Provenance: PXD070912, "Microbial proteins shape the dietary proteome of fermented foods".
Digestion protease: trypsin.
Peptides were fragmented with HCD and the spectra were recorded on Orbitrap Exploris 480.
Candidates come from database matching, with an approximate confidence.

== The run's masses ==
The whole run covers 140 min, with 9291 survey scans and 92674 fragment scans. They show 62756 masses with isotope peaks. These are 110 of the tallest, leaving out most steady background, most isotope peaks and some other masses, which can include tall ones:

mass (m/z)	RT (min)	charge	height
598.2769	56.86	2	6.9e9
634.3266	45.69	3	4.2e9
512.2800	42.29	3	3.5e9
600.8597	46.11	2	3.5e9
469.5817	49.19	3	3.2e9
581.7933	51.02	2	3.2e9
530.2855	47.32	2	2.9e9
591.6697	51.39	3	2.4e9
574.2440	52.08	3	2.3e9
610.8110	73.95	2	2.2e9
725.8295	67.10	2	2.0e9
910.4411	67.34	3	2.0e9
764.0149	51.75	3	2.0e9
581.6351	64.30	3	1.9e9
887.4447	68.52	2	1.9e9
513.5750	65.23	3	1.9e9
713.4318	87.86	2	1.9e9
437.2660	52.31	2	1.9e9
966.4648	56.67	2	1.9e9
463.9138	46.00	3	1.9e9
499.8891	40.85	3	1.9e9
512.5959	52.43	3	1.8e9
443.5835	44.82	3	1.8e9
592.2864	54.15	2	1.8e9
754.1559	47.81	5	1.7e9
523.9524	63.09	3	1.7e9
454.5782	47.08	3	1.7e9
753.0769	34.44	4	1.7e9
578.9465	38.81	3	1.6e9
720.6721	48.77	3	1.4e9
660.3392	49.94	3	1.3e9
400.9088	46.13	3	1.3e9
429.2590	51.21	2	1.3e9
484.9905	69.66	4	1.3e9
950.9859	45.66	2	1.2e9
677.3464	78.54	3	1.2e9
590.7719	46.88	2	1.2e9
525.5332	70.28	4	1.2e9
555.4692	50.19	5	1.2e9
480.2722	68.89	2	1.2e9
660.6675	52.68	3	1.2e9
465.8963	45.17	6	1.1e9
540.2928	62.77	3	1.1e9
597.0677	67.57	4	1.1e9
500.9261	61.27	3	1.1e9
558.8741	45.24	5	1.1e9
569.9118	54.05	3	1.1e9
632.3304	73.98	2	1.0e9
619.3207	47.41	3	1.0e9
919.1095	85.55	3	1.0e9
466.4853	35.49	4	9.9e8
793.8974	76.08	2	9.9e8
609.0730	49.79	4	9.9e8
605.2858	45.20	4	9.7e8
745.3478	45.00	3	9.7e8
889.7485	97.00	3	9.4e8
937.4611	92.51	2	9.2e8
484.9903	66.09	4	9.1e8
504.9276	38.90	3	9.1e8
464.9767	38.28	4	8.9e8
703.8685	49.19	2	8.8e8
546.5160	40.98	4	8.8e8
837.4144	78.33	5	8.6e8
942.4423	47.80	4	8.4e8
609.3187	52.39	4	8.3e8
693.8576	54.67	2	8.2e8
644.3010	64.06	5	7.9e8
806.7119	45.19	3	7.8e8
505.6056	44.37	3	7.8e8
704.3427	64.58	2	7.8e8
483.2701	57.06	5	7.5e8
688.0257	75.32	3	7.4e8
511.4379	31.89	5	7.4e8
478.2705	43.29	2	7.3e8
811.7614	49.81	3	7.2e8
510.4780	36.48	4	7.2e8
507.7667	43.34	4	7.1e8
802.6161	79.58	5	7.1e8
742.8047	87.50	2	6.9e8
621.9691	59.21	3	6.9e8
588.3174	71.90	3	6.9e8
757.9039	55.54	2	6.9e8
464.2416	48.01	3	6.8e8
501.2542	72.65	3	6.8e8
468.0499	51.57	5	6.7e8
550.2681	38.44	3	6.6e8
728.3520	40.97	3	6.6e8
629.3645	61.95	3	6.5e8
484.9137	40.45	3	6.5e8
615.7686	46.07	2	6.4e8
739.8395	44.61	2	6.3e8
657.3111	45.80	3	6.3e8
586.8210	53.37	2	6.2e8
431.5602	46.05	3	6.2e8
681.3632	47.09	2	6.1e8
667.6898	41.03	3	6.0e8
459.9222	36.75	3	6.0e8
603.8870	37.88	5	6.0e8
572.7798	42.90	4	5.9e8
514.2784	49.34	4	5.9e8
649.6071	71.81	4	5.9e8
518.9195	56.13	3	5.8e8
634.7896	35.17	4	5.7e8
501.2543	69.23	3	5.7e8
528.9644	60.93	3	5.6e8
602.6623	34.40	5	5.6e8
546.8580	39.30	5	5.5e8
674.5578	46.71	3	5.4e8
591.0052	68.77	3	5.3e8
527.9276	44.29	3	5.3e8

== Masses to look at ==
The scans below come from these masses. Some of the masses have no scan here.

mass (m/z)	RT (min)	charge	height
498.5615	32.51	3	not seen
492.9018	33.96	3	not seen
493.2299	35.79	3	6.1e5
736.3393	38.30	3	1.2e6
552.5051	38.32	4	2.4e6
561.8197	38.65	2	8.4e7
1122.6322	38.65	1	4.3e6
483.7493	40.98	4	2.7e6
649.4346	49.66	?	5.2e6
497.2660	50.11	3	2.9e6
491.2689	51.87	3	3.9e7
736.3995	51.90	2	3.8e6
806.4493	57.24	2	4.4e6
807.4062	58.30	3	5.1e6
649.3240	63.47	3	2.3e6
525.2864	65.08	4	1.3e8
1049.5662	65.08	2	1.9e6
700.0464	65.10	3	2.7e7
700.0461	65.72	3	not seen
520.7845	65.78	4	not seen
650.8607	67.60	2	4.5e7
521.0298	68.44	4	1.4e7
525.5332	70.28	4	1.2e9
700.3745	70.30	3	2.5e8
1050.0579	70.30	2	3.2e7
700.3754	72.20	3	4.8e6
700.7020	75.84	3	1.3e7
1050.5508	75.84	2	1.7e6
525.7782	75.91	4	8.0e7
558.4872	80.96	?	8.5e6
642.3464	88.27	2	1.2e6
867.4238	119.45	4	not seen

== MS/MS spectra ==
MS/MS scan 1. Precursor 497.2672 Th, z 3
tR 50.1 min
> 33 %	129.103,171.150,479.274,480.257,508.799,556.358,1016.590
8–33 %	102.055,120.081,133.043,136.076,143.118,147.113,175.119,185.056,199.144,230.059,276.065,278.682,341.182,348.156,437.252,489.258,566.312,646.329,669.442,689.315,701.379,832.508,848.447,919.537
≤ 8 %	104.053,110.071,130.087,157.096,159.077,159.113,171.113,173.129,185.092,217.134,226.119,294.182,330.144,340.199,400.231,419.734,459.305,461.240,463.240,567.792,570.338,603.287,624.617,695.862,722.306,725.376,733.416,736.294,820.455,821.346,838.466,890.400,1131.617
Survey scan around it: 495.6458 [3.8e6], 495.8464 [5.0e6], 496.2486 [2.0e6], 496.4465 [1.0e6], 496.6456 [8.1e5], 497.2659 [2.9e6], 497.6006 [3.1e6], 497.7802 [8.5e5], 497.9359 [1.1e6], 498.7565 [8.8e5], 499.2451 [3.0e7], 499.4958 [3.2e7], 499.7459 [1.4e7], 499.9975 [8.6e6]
Putative peptide: VVC[+57.0215]DPSYLPGKVR
Estimated probability: 99%
Other possibilities: none
Labelled peaks: 133.043 [C(cam) immonium], 136.076 [Y immonium], 157.096 [int. PS-CO], 171.150 [a2], 175.119 [y1], 185.092 [int. PS], 199.144 [b2], 276.065 [int. C[+57.0215]D], 278.682 [y5++], 330.144 [int. PSY-H2O], 348.156 [int. PSY], 459.305 [y4], 461.240 [int. PSYL], 508.799 [y9++], 556.358 [y5], 566.312 [y10++], 646.329 [y11++], 669.442 [y6], 695.862 [y12++], 821.346 [b7], 832.508 [y7], 919.537 [y8], 1016.590 [y9], 1131.617 [y10]

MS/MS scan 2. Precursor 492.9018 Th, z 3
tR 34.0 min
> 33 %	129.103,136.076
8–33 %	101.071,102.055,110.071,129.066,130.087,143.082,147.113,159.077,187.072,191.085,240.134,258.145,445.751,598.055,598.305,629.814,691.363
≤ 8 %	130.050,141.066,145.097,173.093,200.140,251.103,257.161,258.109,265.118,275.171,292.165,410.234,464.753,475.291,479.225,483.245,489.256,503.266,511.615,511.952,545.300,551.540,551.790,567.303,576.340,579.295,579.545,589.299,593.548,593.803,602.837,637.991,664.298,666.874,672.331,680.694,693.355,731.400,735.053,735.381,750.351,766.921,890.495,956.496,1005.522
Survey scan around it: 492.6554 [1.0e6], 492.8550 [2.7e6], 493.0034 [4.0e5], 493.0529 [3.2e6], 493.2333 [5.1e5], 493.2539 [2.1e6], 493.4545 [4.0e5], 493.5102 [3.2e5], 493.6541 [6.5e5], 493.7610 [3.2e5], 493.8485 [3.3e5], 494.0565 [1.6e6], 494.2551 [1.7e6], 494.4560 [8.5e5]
Putative peptide: SMSTIHYNSHATK
Estimated probability: 90%
Other possibilities: none
Labelled peaks: 110.071 [H immonium], 129.103 [y1-H2O], 130.087 [y1-NH3], 136.076 [Y immonium], 147.113 [y1], 191.085 [a2], 479.225 [y8++], 629.814 [y11++]

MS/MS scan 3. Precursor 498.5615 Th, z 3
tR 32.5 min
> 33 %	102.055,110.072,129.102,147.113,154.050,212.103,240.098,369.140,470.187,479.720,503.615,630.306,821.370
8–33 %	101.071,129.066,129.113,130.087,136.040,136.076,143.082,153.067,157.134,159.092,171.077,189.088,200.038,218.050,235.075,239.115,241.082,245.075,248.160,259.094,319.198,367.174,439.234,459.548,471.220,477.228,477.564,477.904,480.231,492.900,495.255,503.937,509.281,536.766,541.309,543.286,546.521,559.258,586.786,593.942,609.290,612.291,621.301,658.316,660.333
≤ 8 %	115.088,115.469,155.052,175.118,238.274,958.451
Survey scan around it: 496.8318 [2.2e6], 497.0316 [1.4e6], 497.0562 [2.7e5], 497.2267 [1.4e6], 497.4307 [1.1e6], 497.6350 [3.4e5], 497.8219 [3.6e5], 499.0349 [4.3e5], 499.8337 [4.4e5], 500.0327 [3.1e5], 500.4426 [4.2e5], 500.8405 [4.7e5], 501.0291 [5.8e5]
Putative peptide: SM[+15.9949]STIHYN[+0.9840]SHATK
Estimated probability: 99%
Other possibilities: none
Labelled peaks: 110.072 [H immonium], 129.102 [y1-H2O], 130.087 [y1-NH3], 136.076 [Y immonium], 147.113 [y1], 171.077 [b2-CH4SO], 235.075 [b2], 248.160 [y2], 319.198 [y3], 439.234 [y4-NH3], 477.228 [p-CH4SO+++], 477.564 [p-CH4SO+++ isotope], 479.720 [y8++], 543.286 [y5], 586.786 [y10++], 621.301 [y11-H2O++], 630.306 [y11++], 658.316 [y6], 821.370 [y7], 958.451 [y8]

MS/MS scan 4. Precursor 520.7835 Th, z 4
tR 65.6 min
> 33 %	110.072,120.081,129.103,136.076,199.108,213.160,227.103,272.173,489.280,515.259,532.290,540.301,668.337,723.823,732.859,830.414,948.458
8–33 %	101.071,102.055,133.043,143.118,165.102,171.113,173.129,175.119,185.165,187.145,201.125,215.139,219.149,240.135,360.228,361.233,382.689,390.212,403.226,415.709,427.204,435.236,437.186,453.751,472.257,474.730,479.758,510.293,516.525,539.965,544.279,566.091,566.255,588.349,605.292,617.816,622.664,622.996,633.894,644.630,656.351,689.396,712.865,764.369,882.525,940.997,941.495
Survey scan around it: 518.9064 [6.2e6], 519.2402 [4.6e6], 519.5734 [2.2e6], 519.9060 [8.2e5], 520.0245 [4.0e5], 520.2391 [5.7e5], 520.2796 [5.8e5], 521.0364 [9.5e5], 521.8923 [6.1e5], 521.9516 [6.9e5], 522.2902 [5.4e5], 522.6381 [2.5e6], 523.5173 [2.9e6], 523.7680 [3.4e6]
Putative peptide: LTLNRNGLHLPSYS[-18.0106]PYPR
Estimated probability: 80%
Other possibilities: LTLNRNGLHLPS[-18.0106]YSPYPR (5%); something else (15%)
The doubt is over which residue is modified.
Labelled peaks for the first candidate: 110.072 [H immonium], 136.076 [Y immonium], 175.119 [y1], 187.145 [a2], 215.139 [b2], 272.173 [y2], 382.689 [y6++], 435.236 [y3], 474.730 [y8++], 510.293 [b9++], 515.259 [y4-NH3], 516.525 [p-NH3++++], 532.290 [y4], 622.664 [y16+++], 622.996 [y16+++ isotope], 656.351 [y11++], 764.369 [y6], 882.525 [b8], 948.458 [y8]

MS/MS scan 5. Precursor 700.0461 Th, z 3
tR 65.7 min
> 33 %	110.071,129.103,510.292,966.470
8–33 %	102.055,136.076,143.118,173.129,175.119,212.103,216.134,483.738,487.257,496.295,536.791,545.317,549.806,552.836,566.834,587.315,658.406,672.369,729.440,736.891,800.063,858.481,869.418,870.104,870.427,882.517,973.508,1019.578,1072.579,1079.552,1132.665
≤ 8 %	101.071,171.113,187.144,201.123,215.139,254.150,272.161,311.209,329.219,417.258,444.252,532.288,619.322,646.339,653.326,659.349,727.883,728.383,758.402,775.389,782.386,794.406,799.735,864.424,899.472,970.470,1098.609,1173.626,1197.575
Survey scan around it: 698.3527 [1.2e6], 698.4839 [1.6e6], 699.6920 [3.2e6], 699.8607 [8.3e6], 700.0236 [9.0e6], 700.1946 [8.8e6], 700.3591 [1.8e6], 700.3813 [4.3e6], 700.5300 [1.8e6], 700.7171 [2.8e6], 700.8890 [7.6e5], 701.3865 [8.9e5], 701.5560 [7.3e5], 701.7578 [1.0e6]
Putative peptide: LTLNRNGLHLPSYSPYPR
Estimated probability: 99%
Other possibilities: none
Labelled peaks: 110.071 [H immonium], 136.076 [Y immonium], 175.119 [y1], 187.144 [a2], 215.139 [b2], 483.738 [y8++], 510.292 [b9++], 532.288 [y4], 566.834 [b10++], 619.322 [y5], 782.386 [y6], 869.418 [y7], 882.517 [b8], 966.470 [y8], 1019.578 [b9], 1079.552 [y9], 1132.665 [b10]
Probable second peptide in the scan: SKLDSQVYGDHTSQITKEHLEPNLEGLTVDEAIQNKR (6+, m/z 699.69): 216.134 [b2], 329.219 [b3], 417.258 [y3], 545.317 [y4], 729.440 [y6], 758.402 [b7], 858.481 [y7], 973.508 [y8], 1072.579 [y9], 1173.626 [y10]

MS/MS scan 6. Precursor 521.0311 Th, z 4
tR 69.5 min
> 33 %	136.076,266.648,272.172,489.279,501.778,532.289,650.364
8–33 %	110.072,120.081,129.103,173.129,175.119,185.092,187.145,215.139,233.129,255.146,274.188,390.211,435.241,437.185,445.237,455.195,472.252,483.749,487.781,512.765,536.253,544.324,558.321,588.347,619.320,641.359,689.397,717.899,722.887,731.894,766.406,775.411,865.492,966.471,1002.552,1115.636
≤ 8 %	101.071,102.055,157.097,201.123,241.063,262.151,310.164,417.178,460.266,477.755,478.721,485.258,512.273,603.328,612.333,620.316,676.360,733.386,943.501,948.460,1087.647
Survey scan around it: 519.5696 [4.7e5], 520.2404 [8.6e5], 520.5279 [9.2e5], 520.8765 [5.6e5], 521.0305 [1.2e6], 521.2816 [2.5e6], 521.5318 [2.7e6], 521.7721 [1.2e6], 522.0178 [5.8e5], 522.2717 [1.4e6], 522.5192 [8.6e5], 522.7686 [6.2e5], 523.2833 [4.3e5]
Putative peptide: LTLN[-17.0265]RNGLHLPSYSPYPR
Estimated probability: 35%
Other possibilities: LTLNRN[-17.0265]GLHLPSYSPYPR (35%); something else (30%)
The doubt is over which residue is modified.
Labelled peaks for the first candidate: 110.072 [H immonium], 136.076 [Y immonium], 157.097 [int. PS-CO], 175.119 [y1], 185.092 [int. PS], 187.145 [a2], 215.139 [b2], 255.146 [y2-NH3], 266.648 [y4++], 272.172 [y2], 310.164 [y5++], 435.241 [y3], 501.778 [b9++], 532.289 [y4], 558.321 [b10++], 619.320 [y5], 641.359 [b12-H2O++], 650.364 [b12++], 722.887 [b13-H2O++], 731.894 [b13++], 766.406 [b14-H2O++], 775.411 [b14++], 865.492 [b8], 948.460 [y8-H2O], 966.471 [y8], 1002.552 [b9], 1115.636 [b10]

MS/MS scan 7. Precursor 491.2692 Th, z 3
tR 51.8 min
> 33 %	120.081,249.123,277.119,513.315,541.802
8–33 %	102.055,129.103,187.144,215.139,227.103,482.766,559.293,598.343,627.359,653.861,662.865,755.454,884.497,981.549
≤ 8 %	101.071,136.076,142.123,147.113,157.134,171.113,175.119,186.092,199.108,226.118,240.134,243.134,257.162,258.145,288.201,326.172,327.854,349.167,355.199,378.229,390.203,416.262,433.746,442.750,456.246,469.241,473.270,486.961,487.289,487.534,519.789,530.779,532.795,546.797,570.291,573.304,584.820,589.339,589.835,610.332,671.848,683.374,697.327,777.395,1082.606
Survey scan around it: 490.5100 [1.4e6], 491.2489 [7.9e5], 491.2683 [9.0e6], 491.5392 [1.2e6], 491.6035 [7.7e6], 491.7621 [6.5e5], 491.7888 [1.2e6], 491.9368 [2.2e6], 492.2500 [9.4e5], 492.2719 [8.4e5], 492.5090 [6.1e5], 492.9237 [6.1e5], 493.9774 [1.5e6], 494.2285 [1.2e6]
Putative peptide: FEITPEKNPQLR
Estimated probability: 99%
Other possibilities: none
Labelled peaks: 101.071 [Q immonium], 102.055 [E immonium], 120.081 [F immonium], 171.113 [int. TP-CO], 175.119 [y1], 187.144 [int. IT-CO], 199.108 [int. TP], 215.139 [int. IT], 226.118 [int. PQ], 227.103 [int. PE], 240.134 [int. EK-H2O], 243.134 [int. EI], 249.123 [a2], 257.162 [y4++], 258.145 [int. EK], 277.119 [b2], 288.201 [y2], 355.199 [int. PEK], 378.229 [y6++], 390.203 [b3], 416.262 [y3], 433.746 [y7-H2O++], 442.750 [y7++], 456.246 [int. TPEK], 469.241 [int. PEKN], 482.766 [y8-NH3++], 513.315 [y4], 532.795 [y9-H2O++], 541.802 [y9++], 570.291 [b5-H2O], 589.339 [y10-H2O++], 589.835 [y10-NH3++], 598.343 [y10++], 610.332 [y5-NH3], 627.359 [y5], 653.861 [y11-H2O++], 662.865 [y11++], 755.454 [y6], 884.497 [y7], 981.549 [y8], 1082.606 [y9]

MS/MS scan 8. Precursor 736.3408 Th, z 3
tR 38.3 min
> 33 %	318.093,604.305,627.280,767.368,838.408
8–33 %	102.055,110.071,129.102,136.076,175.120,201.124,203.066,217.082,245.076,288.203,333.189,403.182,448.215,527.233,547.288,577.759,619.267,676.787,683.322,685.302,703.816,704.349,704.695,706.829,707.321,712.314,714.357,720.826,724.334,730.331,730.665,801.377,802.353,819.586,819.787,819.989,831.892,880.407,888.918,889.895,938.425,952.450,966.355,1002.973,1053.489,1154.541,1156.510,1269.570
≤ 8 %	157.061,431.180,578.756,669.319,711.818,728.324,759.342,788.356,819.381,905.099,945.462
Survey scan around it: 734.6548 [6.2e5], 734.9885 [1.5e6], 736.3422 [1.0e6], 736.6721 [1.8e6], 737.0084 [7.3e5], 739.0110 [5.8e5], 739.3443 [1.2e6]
Putative peptide: SDDINKQHDTTNAYGVDTGR
Estimated probability: 99%
Other possibilities: none
Labelled peaks: 110.071 [H immonium], 136.076 [Y immonium], 175.120 [y1], 203.066 [b2], 217.082 [int. DT], 318.093 [b3], 333.189 [y3], 403.182 [a4], 431.180 [b4], 448.215 [y4], 527.233 [b9++], 547.288 [y5], 577.759 [b10++], 604.305 [y6], 619.267 [b11-H2O++], 676.787 [b12-NH3++], 685.302 [b12++], 703.816 [y13++], 707.321 [y19+++], 711.818 [b13-H2O++], 712.314 [b13-NH3++], 720.826 [b13++], 730.331 [p-H2O+++], 730.665 [p-NH3+++], 759.342 [y14-NH3++], 767.368 [y7], 801.377 [b7], 802.353 [b14++], 831.892 [y15++], 838.408 [y8], 880.407 [b16++], 888.918 [y16++], 938.425 [b8], 945.462 [y17++], 952.450 [y9], 1002.973 [y18++], 1053.489 [y10], 1154.541 [y11], 1269.570 [y12]

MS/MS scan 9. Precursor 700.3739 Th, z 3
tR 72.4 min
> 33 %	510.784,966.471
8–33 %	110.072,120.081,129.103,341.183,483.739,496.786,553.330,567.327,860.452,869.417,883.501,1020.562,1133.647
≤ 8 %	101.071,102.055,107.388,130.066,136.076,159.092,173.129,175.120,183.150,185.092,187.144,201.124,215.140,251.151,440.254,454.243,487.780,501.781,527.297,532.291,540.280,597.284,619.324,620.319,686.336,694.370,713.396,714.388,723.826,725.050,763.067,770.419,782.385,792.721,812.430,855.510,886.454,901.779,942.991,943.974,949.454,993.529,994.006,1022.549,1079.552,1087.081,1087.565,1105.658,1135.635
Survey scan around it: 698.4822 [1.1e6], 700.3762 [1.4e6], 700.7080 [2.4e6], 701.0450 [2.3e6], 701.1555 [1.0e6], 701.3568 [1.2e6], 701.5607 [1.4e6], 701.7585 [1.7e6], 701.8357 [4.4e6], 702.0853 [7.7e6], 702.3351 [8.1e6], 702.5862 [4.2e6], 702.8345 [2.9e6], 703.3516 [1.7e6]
Against scan 5, this peptide measures about 0.98 Da heavier. Shared peaks include scan 5's y1, y4, y5, y6, y7, y8, y8++ and y9. Moved by the same mass, divided by the ion's charge: scan 5's b8 to 883.501, b9 to 1020.562, b9++ to 510.784, b10 to 1133.647, b10++ to 567.327.
Putative peptide: LTLNRN[+0.9840]GLHLPSYSPYPR
Estimated probability: 90%
Other possibilities: LTLN[+0.9840]RNGLHLPSYSPYPR (10%)
The doubt is over which residue is modified.
Labelled peaks for the first candidate: 110.072 [H immonium], 136.076 [Y immonium], 175.120 [y1], 185.092 [int. PS], 187.144 [a2], 215.140 [b2], 251.151 [int. LH], 483.739 [y8++], 501.781 [b9-H2O++], 510.784 [b9++], 532.291 [y4], 540.280 [y9++], 567.327 [b10++], 619.324 [y5], 694.370 [p-H2O+++], 713.396 [b6], 770.419 [b7], 782.385 [y6], 855.510 [a8], 869.417 [y7], 883.501 [b8], 886.454 [y15++], 942.991 [y16++], 966.471 [y8], 1020.562 [b9], 1079.552 [y9], 1105.658 [a10], 1133.647 [b10]

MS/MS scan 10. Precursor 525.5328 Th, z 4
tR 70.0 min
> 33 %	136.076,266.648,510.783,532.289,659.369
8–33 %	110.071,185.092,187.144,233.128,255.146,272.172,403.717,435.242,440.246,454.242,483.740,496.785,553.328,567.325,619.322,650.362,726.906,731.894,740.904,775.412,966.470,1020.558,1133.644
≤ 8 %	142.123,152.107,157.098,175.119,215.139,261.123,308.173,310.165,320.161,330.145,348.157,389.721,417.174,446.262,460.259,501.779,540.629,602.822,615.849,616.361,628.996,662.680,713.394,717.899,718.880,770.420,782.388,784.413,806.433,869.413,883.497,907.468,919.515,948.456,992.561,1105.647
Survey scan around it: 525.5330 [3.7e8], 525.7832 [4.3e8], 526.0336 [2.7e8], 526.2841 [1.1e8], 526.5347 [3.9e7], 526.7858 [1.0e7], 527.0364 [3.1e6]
The same neutral mass as scan 9, in a different charge state, but 2 min earlier. Recurring here: scan 9's b10++, y1, y4, y5, y6, y7, y8 and y8++.
Putative peptide: LTLNRN[+0.9840]GLHLPSYSPYPR
Estimated probability: 85%
Other possibilities: LTLN[+0.9840]RNGLHLPSYSPYPR (10%)
The doubt is over which residue is modified.
Labelled peaks for the first candidate: 110.071 [H immonium], 136.076 [Y immonium], 157.098 [int. PS-CO], 175.119 [y1], 185.092 [int. PS], 187.144 [a2], 215.139 [b2], 233.128 [int. PY-CO], 255.146 [y2-NH3], 261.123 [int. PY], 266.648 [y4++], 272.172 [y2], 308.173 [int. GLH], 310.165 [y5++], 330.145 [int. PSY-H2O], 348.157 [int. PSY], 435.242 [y3], 483.740 [y8++], 501.779 [b9-H2O++], 510.783 [b9++], 532.289 [y4], 567.325 [b10++], 615.849 [b11++], 619.322 [y5], 628.996 [y16+++], 650.362 [b12-H2O++], 659.369 [b12++], 662.680 [y17+++], 713.394 [b6], 731.894 [b13-H2O++], 740.904 [b13++], 770.420 [b7], 775.412 [b14-H2O++], 782.388 [y6], 784.413 [b14++], 869.413 [y7], 883.497 [b8], 948.456 [y8-H2O], 966.470 [y8], 992.561 [a9], 1020.558 [b9], 1105.647 [a10], 1133.644 [b10]

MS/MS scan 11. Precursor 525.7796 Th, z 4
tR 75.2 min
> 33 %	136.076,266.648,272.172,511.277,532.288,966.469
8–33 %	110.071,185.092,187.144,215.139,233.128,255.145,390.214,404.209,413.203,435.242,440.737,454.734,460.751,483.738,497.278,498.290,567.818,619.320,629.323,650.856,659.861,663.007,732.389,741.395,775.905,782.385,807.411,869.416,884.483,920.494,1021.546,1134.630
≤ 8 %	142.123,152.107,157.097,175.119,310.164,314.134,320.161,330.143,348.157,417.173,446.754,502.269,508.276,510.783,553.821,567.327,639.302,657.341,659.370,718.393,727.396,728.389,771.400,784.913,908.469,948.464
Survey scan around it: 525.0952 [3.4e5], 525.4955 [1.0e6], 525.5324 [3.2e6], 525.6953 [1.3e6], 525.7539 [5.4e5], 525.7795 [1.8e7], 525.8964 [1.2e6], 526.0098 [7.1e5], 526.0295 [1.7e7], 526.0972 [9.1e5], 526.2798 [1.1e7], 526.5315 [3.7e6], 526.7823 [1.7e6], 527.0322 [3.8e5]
Against scan 10, the neutral mass is about 0.99 Da heavier. The peaks in common include that scan's y4, y4++, y5, y5++, y6, y7, y8 and y8++. Moved by the same mass, divided by the ion's charge: scan 10's b7 to 771.400, b8 to 884.483, b9 to 1021.546, b9++ to 511.277, b10 to 1134.630.
Putative peptide: LTLN[+0.9840]RN[+0.9840]GLHLPSYSPYPR
Estimated probability: 95%
Other possibilities: none
Labelled peaks: 110.071 [H immonium], 136.076 [Y immonium], 157.097 [int. PS-CO], 175.119 [y1], 185.092 [int. PS], 187.144 [a2], 215.139 [b2], 255.145 [y2-NH3], 266.648 [y4++], 272.172 [y2], 310.164 [y5++], 330.143 [int. PSY-H2O], 348.157 [int. PSY], 483.738 [y8++], 502.269 [b9-H2O++], 511.277 [b9++], 532.288 [y4], 567.818 [b10++], 619.320 [y5], 629.323 [y16+++], 650.856 [b12-H2O++], 659.861 [b12++], 663.007 [y17+++], 732.389 [b13-H2O++], 741.395 [b13++], 771.400 [b7], 775.905 [b14-H2O++], 782.385 [y6], 784.913 [b14++], 869.416 [y7], 884.483 [b8], 948.464 [y8-H2O], 966.469 [y8], 1021.546 [b9], 1134.630 [b10]

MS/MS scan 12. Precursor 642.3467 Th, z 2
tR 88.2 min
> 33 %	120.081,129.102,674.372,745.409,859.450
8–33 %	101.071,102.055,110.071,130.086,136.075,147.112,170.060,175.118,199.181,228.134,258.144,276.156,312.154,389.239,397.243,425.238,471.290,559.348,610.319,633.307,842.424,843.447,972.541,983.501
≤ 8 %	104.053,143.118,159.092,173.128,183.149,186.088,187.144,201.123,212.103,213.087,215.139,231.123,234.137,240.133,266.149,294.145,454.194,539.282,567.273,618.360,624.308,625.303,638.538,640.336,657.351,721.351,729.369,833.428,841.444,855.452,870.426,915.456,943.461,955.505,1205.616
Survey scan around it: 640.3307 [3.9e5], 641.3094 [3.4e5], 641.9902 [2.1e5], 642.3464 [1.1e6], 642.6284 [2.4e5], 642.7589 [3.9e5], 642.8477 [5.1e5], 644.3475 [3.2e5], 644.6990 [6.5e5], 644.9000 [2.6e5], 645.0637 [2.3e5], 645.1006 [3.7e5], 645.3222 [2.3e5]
Putative peptide: [-17.0265]-QSLINADGIIEK
Estimated probability: 99%
Other possibilities: none
Labelled peaks: 101.071 [Q immonium], 102.055 [E immonium], 129.102 [y1-H2O], 130.086 [y1-NH3], 147.112 [y1], 173.128 [int. SL-CO], 186.088 [int. NA], 201.123 [int. SL], 228.134 [int. IN], 258.144 [y2-H2O], 276.156 [y2], 294.145 [b3-H2O], 312.154 [b3], 389.239 [y3], 397.243 [a4], 425.238 [b4], 539.282 [b5], 559.348 [y5], 610.319 [b6], 657.351 [y6-NH3], 674.372 [y6], 745.409 [y7], 841.444 [y8-H2O], 842.424 [y8-NH3], 859.450 [y8], 955.505 [y9-NH3], 972.541 [y9]

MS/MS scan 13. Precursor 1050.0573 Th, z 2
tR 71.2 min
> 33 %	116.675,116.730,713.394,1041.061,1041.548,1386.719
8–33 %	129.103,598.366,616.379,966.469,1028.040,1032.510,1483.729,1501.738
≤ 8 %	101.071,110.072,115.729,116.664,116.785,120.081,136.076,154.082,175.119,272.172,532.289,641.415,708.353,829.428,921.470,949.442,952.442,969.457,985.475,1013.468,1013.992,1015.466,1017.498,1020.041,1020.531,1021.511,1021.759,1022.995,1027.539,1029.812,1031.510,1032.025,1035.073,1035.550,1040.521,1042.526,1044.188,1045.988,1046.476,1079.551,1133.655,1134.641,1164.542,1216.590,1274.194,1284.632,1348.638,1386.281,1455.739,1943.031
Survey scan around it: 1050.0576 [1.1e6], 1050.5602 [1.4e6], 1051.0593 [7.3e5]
The same neutral mass as scan 9, in a different charge state. The peaks in common include scan 9's b6, b10, y1, y4, y8 and y9.
Putative peptide: LTLNRN[+0.9840]GLHLPSYSPYPR
Estimated probability: 99%
Other possibilities: none
Labelled peaks: 110.072 [H immonium], 136.076 [Y immonium], 175.119 [y1], 272.172 [y2], 532.289 [y4], 598.366 [b5], 713.394 [b6], 829.428 [y14++], 949.442 [y8-NH3], 966.469 [y8], 1041.061 [p-H2O++], 1041.548 [p-NH3++], 1079.551 [y9], 1133.655 [b10], 1386.719 [y12], 1483.729 [y13-H2O], 1501.738 [y13]

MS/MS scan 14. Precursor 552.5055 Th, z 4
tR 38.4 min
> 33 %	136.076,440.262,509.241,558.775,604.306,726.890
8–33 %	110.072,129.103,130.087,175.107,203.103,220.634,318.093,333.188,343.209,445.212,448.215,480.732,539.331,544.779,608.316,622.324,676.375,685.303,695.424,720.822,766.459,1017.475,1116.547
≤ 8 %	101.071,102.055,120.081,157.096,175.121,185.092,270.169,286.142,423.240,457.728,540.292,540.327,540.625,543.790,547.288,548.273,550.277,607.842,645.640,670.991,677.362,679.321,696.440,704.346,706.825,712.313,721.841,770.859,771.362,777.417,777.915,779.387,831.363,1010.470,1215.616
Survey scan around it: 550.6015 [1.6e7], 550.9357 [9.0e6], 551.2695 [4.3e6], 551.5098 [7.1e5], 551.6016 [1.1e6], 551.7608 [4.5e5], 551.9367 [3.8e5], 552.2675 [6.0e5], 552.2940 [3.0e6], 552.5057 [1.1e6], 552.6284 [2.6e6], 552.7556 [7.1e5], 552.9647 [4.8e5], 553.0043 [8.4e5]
The same neutral mass as scan 8, in a different charge state and at about the same time. Shared peaks include scan 8's b3, b12++, b13++, y1, y3, y4, y5 and y6.
Putative peptide: SDDINKQHDTTNAYGVDTGR
Estimated probability: 90%
Other possibilities: none
Labelled peaks: 101.071 [Q immonium], 110.072 [H immonium], 136.076 [Y immonium], 175.121 [y1], 318.093 [b3], 333.188 [y3], 448.215 [y4], 547.288 [y5], 604.306 [y6], 685.303 [b12++], 712.313 [b13-NH3++], 720.822 [b13++]

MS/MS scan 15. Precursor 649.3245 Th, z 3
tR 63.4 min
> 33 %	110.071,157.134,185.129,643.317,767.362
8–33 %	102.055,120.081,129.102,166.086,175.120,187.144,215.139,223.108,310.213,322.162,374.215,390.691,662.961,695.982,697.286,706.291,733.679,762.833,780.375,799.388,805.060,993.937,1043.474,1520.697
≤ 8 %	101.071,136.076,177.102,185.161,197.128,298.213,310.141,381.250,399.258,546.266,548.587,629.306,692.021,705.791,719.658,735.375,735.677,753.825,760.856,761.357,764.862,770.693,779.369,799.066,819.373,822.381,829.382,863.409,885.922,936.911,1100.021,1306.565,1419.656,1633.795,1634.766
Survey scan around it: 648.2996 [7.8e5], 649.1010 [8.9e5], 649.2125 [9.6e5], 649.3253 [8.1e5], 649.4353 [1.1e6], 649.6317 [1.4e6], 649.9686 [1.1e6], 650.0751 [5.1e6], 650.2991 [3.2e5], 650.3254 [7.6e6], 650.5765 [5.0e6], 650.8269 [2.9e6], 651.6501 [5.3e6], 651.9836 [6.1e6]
Putative peptide: none found

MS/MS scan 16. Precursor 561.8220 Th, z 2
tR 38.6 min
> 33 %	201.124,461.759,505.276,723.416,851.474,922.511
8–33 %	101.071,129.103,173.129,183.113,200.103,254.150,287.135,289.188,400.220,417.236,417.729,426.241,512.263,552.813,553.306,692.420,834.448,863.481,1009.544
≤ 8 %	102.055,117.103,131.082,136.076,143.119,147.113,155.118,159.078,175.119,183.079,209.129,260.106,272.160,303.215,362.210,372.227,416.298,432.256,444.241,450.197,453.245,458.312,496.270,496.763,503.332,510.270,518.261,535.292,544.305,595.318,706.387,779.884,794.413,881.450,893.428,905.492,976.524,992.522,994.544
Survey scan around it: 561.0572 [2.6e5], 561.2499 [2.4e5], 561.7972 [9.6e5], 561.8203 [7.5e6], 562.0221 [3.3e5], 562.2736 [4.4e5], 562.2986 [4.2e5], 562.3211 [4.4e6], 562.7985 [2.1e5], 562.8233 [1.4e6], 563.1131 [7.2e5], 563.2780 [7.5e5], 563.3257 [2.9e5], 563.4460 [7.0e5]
Putative peptide: LSAQYGSLRK
Estimated probability: 90%
Other possibilities: none
Labelled peaks: 101.071 [Q immonium], 129.103 [y1-H2O], 131.082 [int. SA-CO], 136.076 [Y immonium], 147.113 [y1], 159.078 [int. SA], 173.129 [a2], 183.113 [b2-H2O], 200.103 [int. AQ], 201.124 [b2], 254.150 [b3-H2O], 272.160 [b3], 287.135 [int. SAQ], 303.215 [y2], 362.210 [y6++], 372.227 [a4], 400.220 [b4], 416.298 [y3], 417.236 [y7-H2O++], 417.729 [y7-NH3++], 426.241 [y7++], 450.197 [int. SAQY], 453.245 [y8-NH3++], 461.759 [y8++], 496.270 [y9-H2O++], 496.763 [y9-NH3++], 503.332 [y4], 505.276 [y9++], 552.813 [p-H2O++], 553.306 [p-NH3++], 706.387 [y6-NH3], 723.416 [y6], 834.448 [y7-NH3], 851.474 [y7], 905.492 [y8-NH3], 922.511 [y8], 976.524 [b9], 992.522 [y9-NH3], 1009.544 [y9]

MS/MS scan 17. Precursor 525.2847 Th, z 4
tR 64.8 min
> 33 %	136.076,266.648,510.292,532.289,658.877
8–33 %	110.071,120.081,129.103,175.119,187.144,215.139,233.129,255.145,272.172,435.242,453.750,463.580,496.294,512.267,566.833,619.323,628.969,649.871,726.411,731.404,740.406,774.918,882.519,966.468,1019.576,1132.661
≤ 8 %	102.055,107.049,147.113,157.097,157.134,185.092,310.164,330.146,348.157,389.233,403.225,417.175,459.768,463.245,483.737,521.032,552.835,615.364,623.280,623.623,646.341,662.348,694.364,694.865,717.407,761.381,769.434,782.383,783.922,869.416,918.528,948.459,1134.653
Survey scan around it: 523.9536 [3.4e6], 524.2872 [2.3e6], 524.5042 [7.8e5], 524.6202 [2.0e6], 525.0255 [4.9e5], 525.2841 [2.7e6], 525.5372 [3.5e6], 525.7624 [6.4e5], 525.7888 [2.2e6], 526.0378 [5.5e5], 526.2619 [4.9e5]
Same neutral mass as scan 5, in a different charge state. The peaks in common include scan 5's b10++, y1, y4, y5, y6, y7, y8 and y8++.
Putative peptide: LTLNRNGLHLPSYSPYPR
Estimated probability: 99%
Other possibilities: none
Labelled peaks: 110.071 [H immonium], 136.076 [Y immonium], 157.097 [int. PS-CO], 175.119 [y1], 185.092 [int. PS], 187.144 [a2], 215.139 [b2], 255.145 [y2-NH3], 266.648 [y4++], 272.172 [y2], 310.164 [y5++], 330.146 [int. PSY-H2O], 348.157 [int. PSY], 483.737 [y8++], 510.292 [b9++], 521.032 [p-NH3++++], 532.289 [y4], 566.833 [b10++], 615.364 [b11++], 619.323 [y5], 649.871 [b12-H2O++], 658.877 [b12++], 662.348 [y17+++], 731.404 [b13-H2O++], 740.406 [b13++], 769.434 [b7], 774.918 [b14-H2O++], 782.383 [y6], 783.922 [b14++], 869.416 [y7], 882.519 [b8], 948.459 [y8-H2O], 966.468 [y8], 1019.576 [b9], 1132.661 [b10]

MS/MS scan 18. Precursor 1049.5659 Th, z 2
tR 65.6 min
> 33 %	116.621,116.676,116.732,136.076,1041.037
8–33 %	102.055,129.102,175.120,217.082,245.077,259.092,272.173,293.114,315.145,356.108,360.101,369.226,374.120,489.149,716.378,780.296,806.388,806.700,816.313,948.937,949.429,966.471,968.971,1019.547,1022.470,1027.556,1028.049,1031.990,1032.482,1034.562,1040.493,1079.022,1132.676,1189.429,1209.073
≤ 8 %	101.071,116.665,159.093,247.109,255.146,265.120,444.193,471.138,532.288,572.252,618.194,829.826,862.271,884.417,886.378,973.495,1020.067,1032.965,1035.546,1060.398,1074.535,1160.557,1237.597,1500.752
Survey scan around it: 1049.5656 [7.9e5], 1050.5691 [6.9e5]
The same neutral mass as scan 5, at another charge and at about the same time. The peaks in common include scan 5's b10, y1, y4 and y8.
Putative peptide: LTLNRNGLHLPSYSPYPR
Estimated probability: 90%
Other possibilities: none
Labelled peaks: 136.076 [Y immonium], 175.120 [y1], 255.146 [y2-NH3], 272.173 [y2], 532.288 [y4], 966.471 [y8], 1132.676 [b10], 1500.752 [y13]

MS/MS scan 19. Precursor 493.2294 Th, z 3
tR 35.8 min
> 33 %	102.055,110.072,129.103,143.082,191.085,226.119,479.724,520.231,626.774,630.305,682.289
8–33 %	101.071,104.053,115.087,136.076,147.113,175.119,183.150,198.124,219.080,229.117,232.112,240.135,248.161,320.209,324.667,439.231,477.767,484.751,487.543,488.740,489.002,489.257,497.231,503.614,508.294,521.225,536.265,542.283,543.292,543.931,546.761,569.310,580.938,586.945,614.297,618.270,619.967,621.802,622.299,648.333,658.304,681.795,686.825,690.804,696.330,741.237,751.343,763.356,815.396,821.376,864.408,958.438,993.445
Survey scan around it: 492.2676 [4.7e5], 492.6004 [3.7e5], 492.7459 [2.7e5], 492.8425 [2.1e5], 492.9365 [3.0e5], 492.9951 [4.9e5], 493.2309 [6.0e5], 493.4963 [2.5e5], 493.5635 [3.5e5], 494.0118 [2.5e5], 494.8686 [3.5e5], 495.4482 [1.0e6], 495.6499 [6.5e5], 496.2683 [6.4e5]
Against scan 2, the neutral mass is about 0.98 Da heavier. Recurring here: that scan's y1. Shifted by that mass, divided by the ion's charge: that scan's y8++ to 479.724, y11++ to 630.305.
Putative peptide: SMSTIHYN[+0.9840]SHATK
Estimated probability: 98%
Other possibilities: none
Labelled peaks: 104.053 [M immonium], 110.072 [H immonium], 129.103 [y1-H2O], 136.076 [Y immonium], 147.113 [y1], 191.085 [a2], 219.080 [b2], 248.161 [y2], 439.231 [y4-NH3], 479.724 [y8++], 536.265 [y9++], 543.292 [y5], 630.305 [y11++], 686.825 [y12-H2O++], 821.376 [y7], 958.438 [y8]

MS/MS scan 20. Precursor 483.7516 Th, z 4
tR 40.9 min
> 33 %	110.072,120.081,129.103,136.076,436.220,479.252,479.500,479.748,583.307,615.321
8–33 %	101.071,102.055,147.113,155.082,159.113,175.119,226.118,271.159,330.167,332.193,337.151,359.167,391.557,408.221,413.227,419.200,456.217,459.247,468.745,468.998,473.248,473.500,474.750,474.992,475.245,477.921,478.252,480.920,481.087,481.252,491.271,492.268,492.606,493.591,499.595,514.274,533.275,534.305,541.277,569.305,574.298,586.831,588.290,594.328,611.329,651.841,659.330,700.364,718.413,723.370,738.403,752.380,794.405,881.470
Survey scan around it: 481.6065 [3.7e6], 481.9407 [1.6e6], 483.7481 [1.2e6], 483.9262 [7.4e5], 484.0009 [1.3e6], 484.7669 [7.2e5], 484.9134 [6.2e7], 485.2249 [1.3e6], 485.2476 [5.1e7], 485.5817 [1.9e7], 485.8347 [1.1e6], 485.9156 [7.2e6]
Putative peptide: MTTVPPHSVQVHTTTHR picked at isotope +3
Estimated probability: 99%
Other possibilities: none
Labelled peaks: 101.071 [Q immonium], 110.072 [H immonium], 175.119 [y1], 413.227 [y3], 481.252 [y8-H2O++], 499.595 [y13+++], 514.274 [y4], 574.298 [y10-H2O++], 583.307 [y10++], 615.321 [y5], 651.841 [y11++], 700.364 [y12++], 752.380 [y6]

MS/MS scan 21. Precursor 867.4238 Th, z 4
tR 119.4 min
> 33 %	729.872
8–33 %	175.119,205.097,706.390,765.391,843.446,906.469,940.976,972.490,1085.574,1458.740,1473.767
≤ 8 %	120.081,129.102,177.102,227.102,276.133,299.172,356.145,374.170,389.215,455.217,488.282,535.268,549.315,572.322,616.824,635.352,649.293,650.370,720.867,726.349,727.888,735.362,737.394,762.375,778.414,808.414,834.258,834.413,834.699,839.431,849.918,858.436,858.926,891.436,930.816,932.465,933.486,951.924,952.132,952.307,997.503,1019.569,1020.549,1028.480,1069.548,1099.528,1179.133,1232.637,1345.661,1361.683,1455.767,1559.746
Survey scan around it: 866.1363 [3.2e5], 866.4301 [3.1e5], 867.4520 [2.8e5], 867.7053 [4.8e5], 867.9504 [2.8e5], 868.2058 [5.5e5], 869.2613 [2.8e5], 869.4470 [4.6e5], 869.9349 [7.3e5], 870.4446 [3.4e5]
Putative peptide: unidentified

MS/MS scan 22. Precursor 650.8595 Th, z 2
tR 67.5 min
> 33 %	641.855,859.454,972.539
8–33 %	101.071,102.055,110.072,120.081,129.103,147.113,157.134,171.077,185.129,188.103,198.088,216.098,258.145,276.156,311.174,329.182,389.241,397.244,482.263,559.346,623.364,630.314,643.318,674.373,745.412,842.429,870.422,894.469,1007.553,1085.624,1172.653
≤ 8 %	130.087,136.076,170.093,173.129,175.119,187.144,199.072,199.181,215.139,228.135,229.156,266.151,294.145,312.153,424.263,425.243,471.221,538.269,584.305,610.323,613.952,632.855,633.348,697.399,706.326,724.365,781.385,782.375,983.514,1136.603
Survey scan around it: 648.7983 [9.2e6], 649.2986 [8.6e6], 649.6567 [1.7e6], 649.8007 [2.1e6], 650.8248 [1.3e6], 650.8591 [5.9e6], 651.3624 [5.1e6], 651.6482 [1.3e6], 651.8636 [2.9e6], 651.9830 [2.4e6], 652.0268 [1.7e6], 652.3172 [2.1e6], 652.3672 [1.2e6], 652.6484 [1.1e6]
Compared with scan 12, the neutral mass is about 17.03 Da heavier. Recurring here: scan 12's y1, y2, y3, y5, y6, y7, y8 and y9. Shifted by that mass: scan 12's b3 to 329.182.
Putative peptide: QSLINADGIIEK
Estimated probability: 99%
Other possibilities: none
Labelled peaks: 101.071 [a1], 102.055 [E immonium], 129.103 [y1-H2O], 130.087 [y1-NH3], 147.113 [y1], 188.103 [a2], 198.088 [b2-H2O], 199.072 [b2-NH3], 216.098 [b2], 228.135 [int. IN], 258.145 [y2-H2O], 276.156 [y2], 311.174 [b3-H2O], 312.153 [b3-NH3], 329.182 [b3], 389.241 [y3], 425.243 [b4-NH3], 559.346 [y5], 610.323 [b6-NH3], 641.855 [p-H2O++], 674.373 [y6], 724.365 [b7-H2O], 745.412 [y7], 781.385 [b8-H2O], 782.375 [b8-NH3], 842.429 [y8-NH3], 859.454 [y8], 894.469 [b9-H2O], 972.539 [y9], 1007.553 [b10-H2O], 1085.624 [y10], 1136.603 [b11-H2O], 1172.653 [y11]

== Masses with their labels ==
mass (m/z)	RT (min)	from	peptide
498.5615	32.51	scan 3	SM[+15.9949]STIHYN[+0.9840]SHATK
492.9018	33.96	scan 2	SMSTIHYNSHATK
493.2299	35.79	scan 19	SMSTIHYN[+0.9840]SHATK
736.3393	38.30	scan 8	SDDINKQHDTTNAYGVDTGR
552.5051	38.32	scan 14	SDDINKQHDTTNAYGVDTGR
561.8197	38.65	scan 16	LSAQYGSLRK
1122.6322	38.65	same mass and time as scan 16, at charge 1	LSAQYGSLRK
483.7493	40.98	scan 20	MTTVPPHSVQVHTTTHR picked at isotope +3
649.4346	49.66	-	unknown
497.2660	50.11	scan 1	VVC[+57.0215]DPSYLPGKVR
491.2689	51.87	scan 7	FEITPEKNPQLR
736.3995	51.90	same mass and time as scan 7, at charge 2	FEITPEKNPQLR
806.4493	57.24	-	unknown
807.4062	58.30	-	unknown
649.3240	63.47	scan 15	unknown
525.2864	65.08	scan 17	LTLNRNGLHLPSYSPYPR
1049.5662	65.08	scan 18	LTLNRNGLHLPSYSPYPR
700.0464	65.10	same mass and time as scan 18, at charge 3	LTLNRNGLHLPSYSPYPR
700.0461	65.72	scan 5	LTLNRNGLHLPSYSPYPR
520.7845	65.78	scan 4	LTLNRNGLHLPSYS[-18.0106]PYPR (site uncertain)
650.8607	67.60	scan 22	QSLINADGIIEK
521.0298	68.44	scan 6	LTLN[-17.0265]RNGLHLPSYSPYPR (only a guess)
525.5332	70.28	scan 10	LTLNRN[+0.9840]GLHLPSYSPYPR (site uncertain)
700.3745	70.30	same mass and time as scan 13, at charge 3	LTLNRN[+0.9840]GLHLPSYSPYPR
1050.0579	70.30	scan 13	LTLNRN[+0.9840]GLHLPSYSPYPR
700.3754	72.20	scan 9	LTLNRN[+0.9840]GLHLPSYSPYPR (site uncertain)
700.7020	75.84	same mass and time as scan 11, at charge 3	LTLN[+0.9840]RN[+0.9840]GLHLPSYSPYPR
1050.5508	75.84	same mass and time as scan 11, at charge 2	LTLN[+0.9840]RN[+0.9840]GLHLPSYSPYPR
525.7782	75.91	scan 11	LTLN[+0.9840]RN[+0.9840]GLHLPSYSPYPR
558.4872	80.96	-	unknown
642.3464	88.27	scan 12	[-17.0265]-QSLINADGIIEK
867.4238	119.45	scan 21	unknown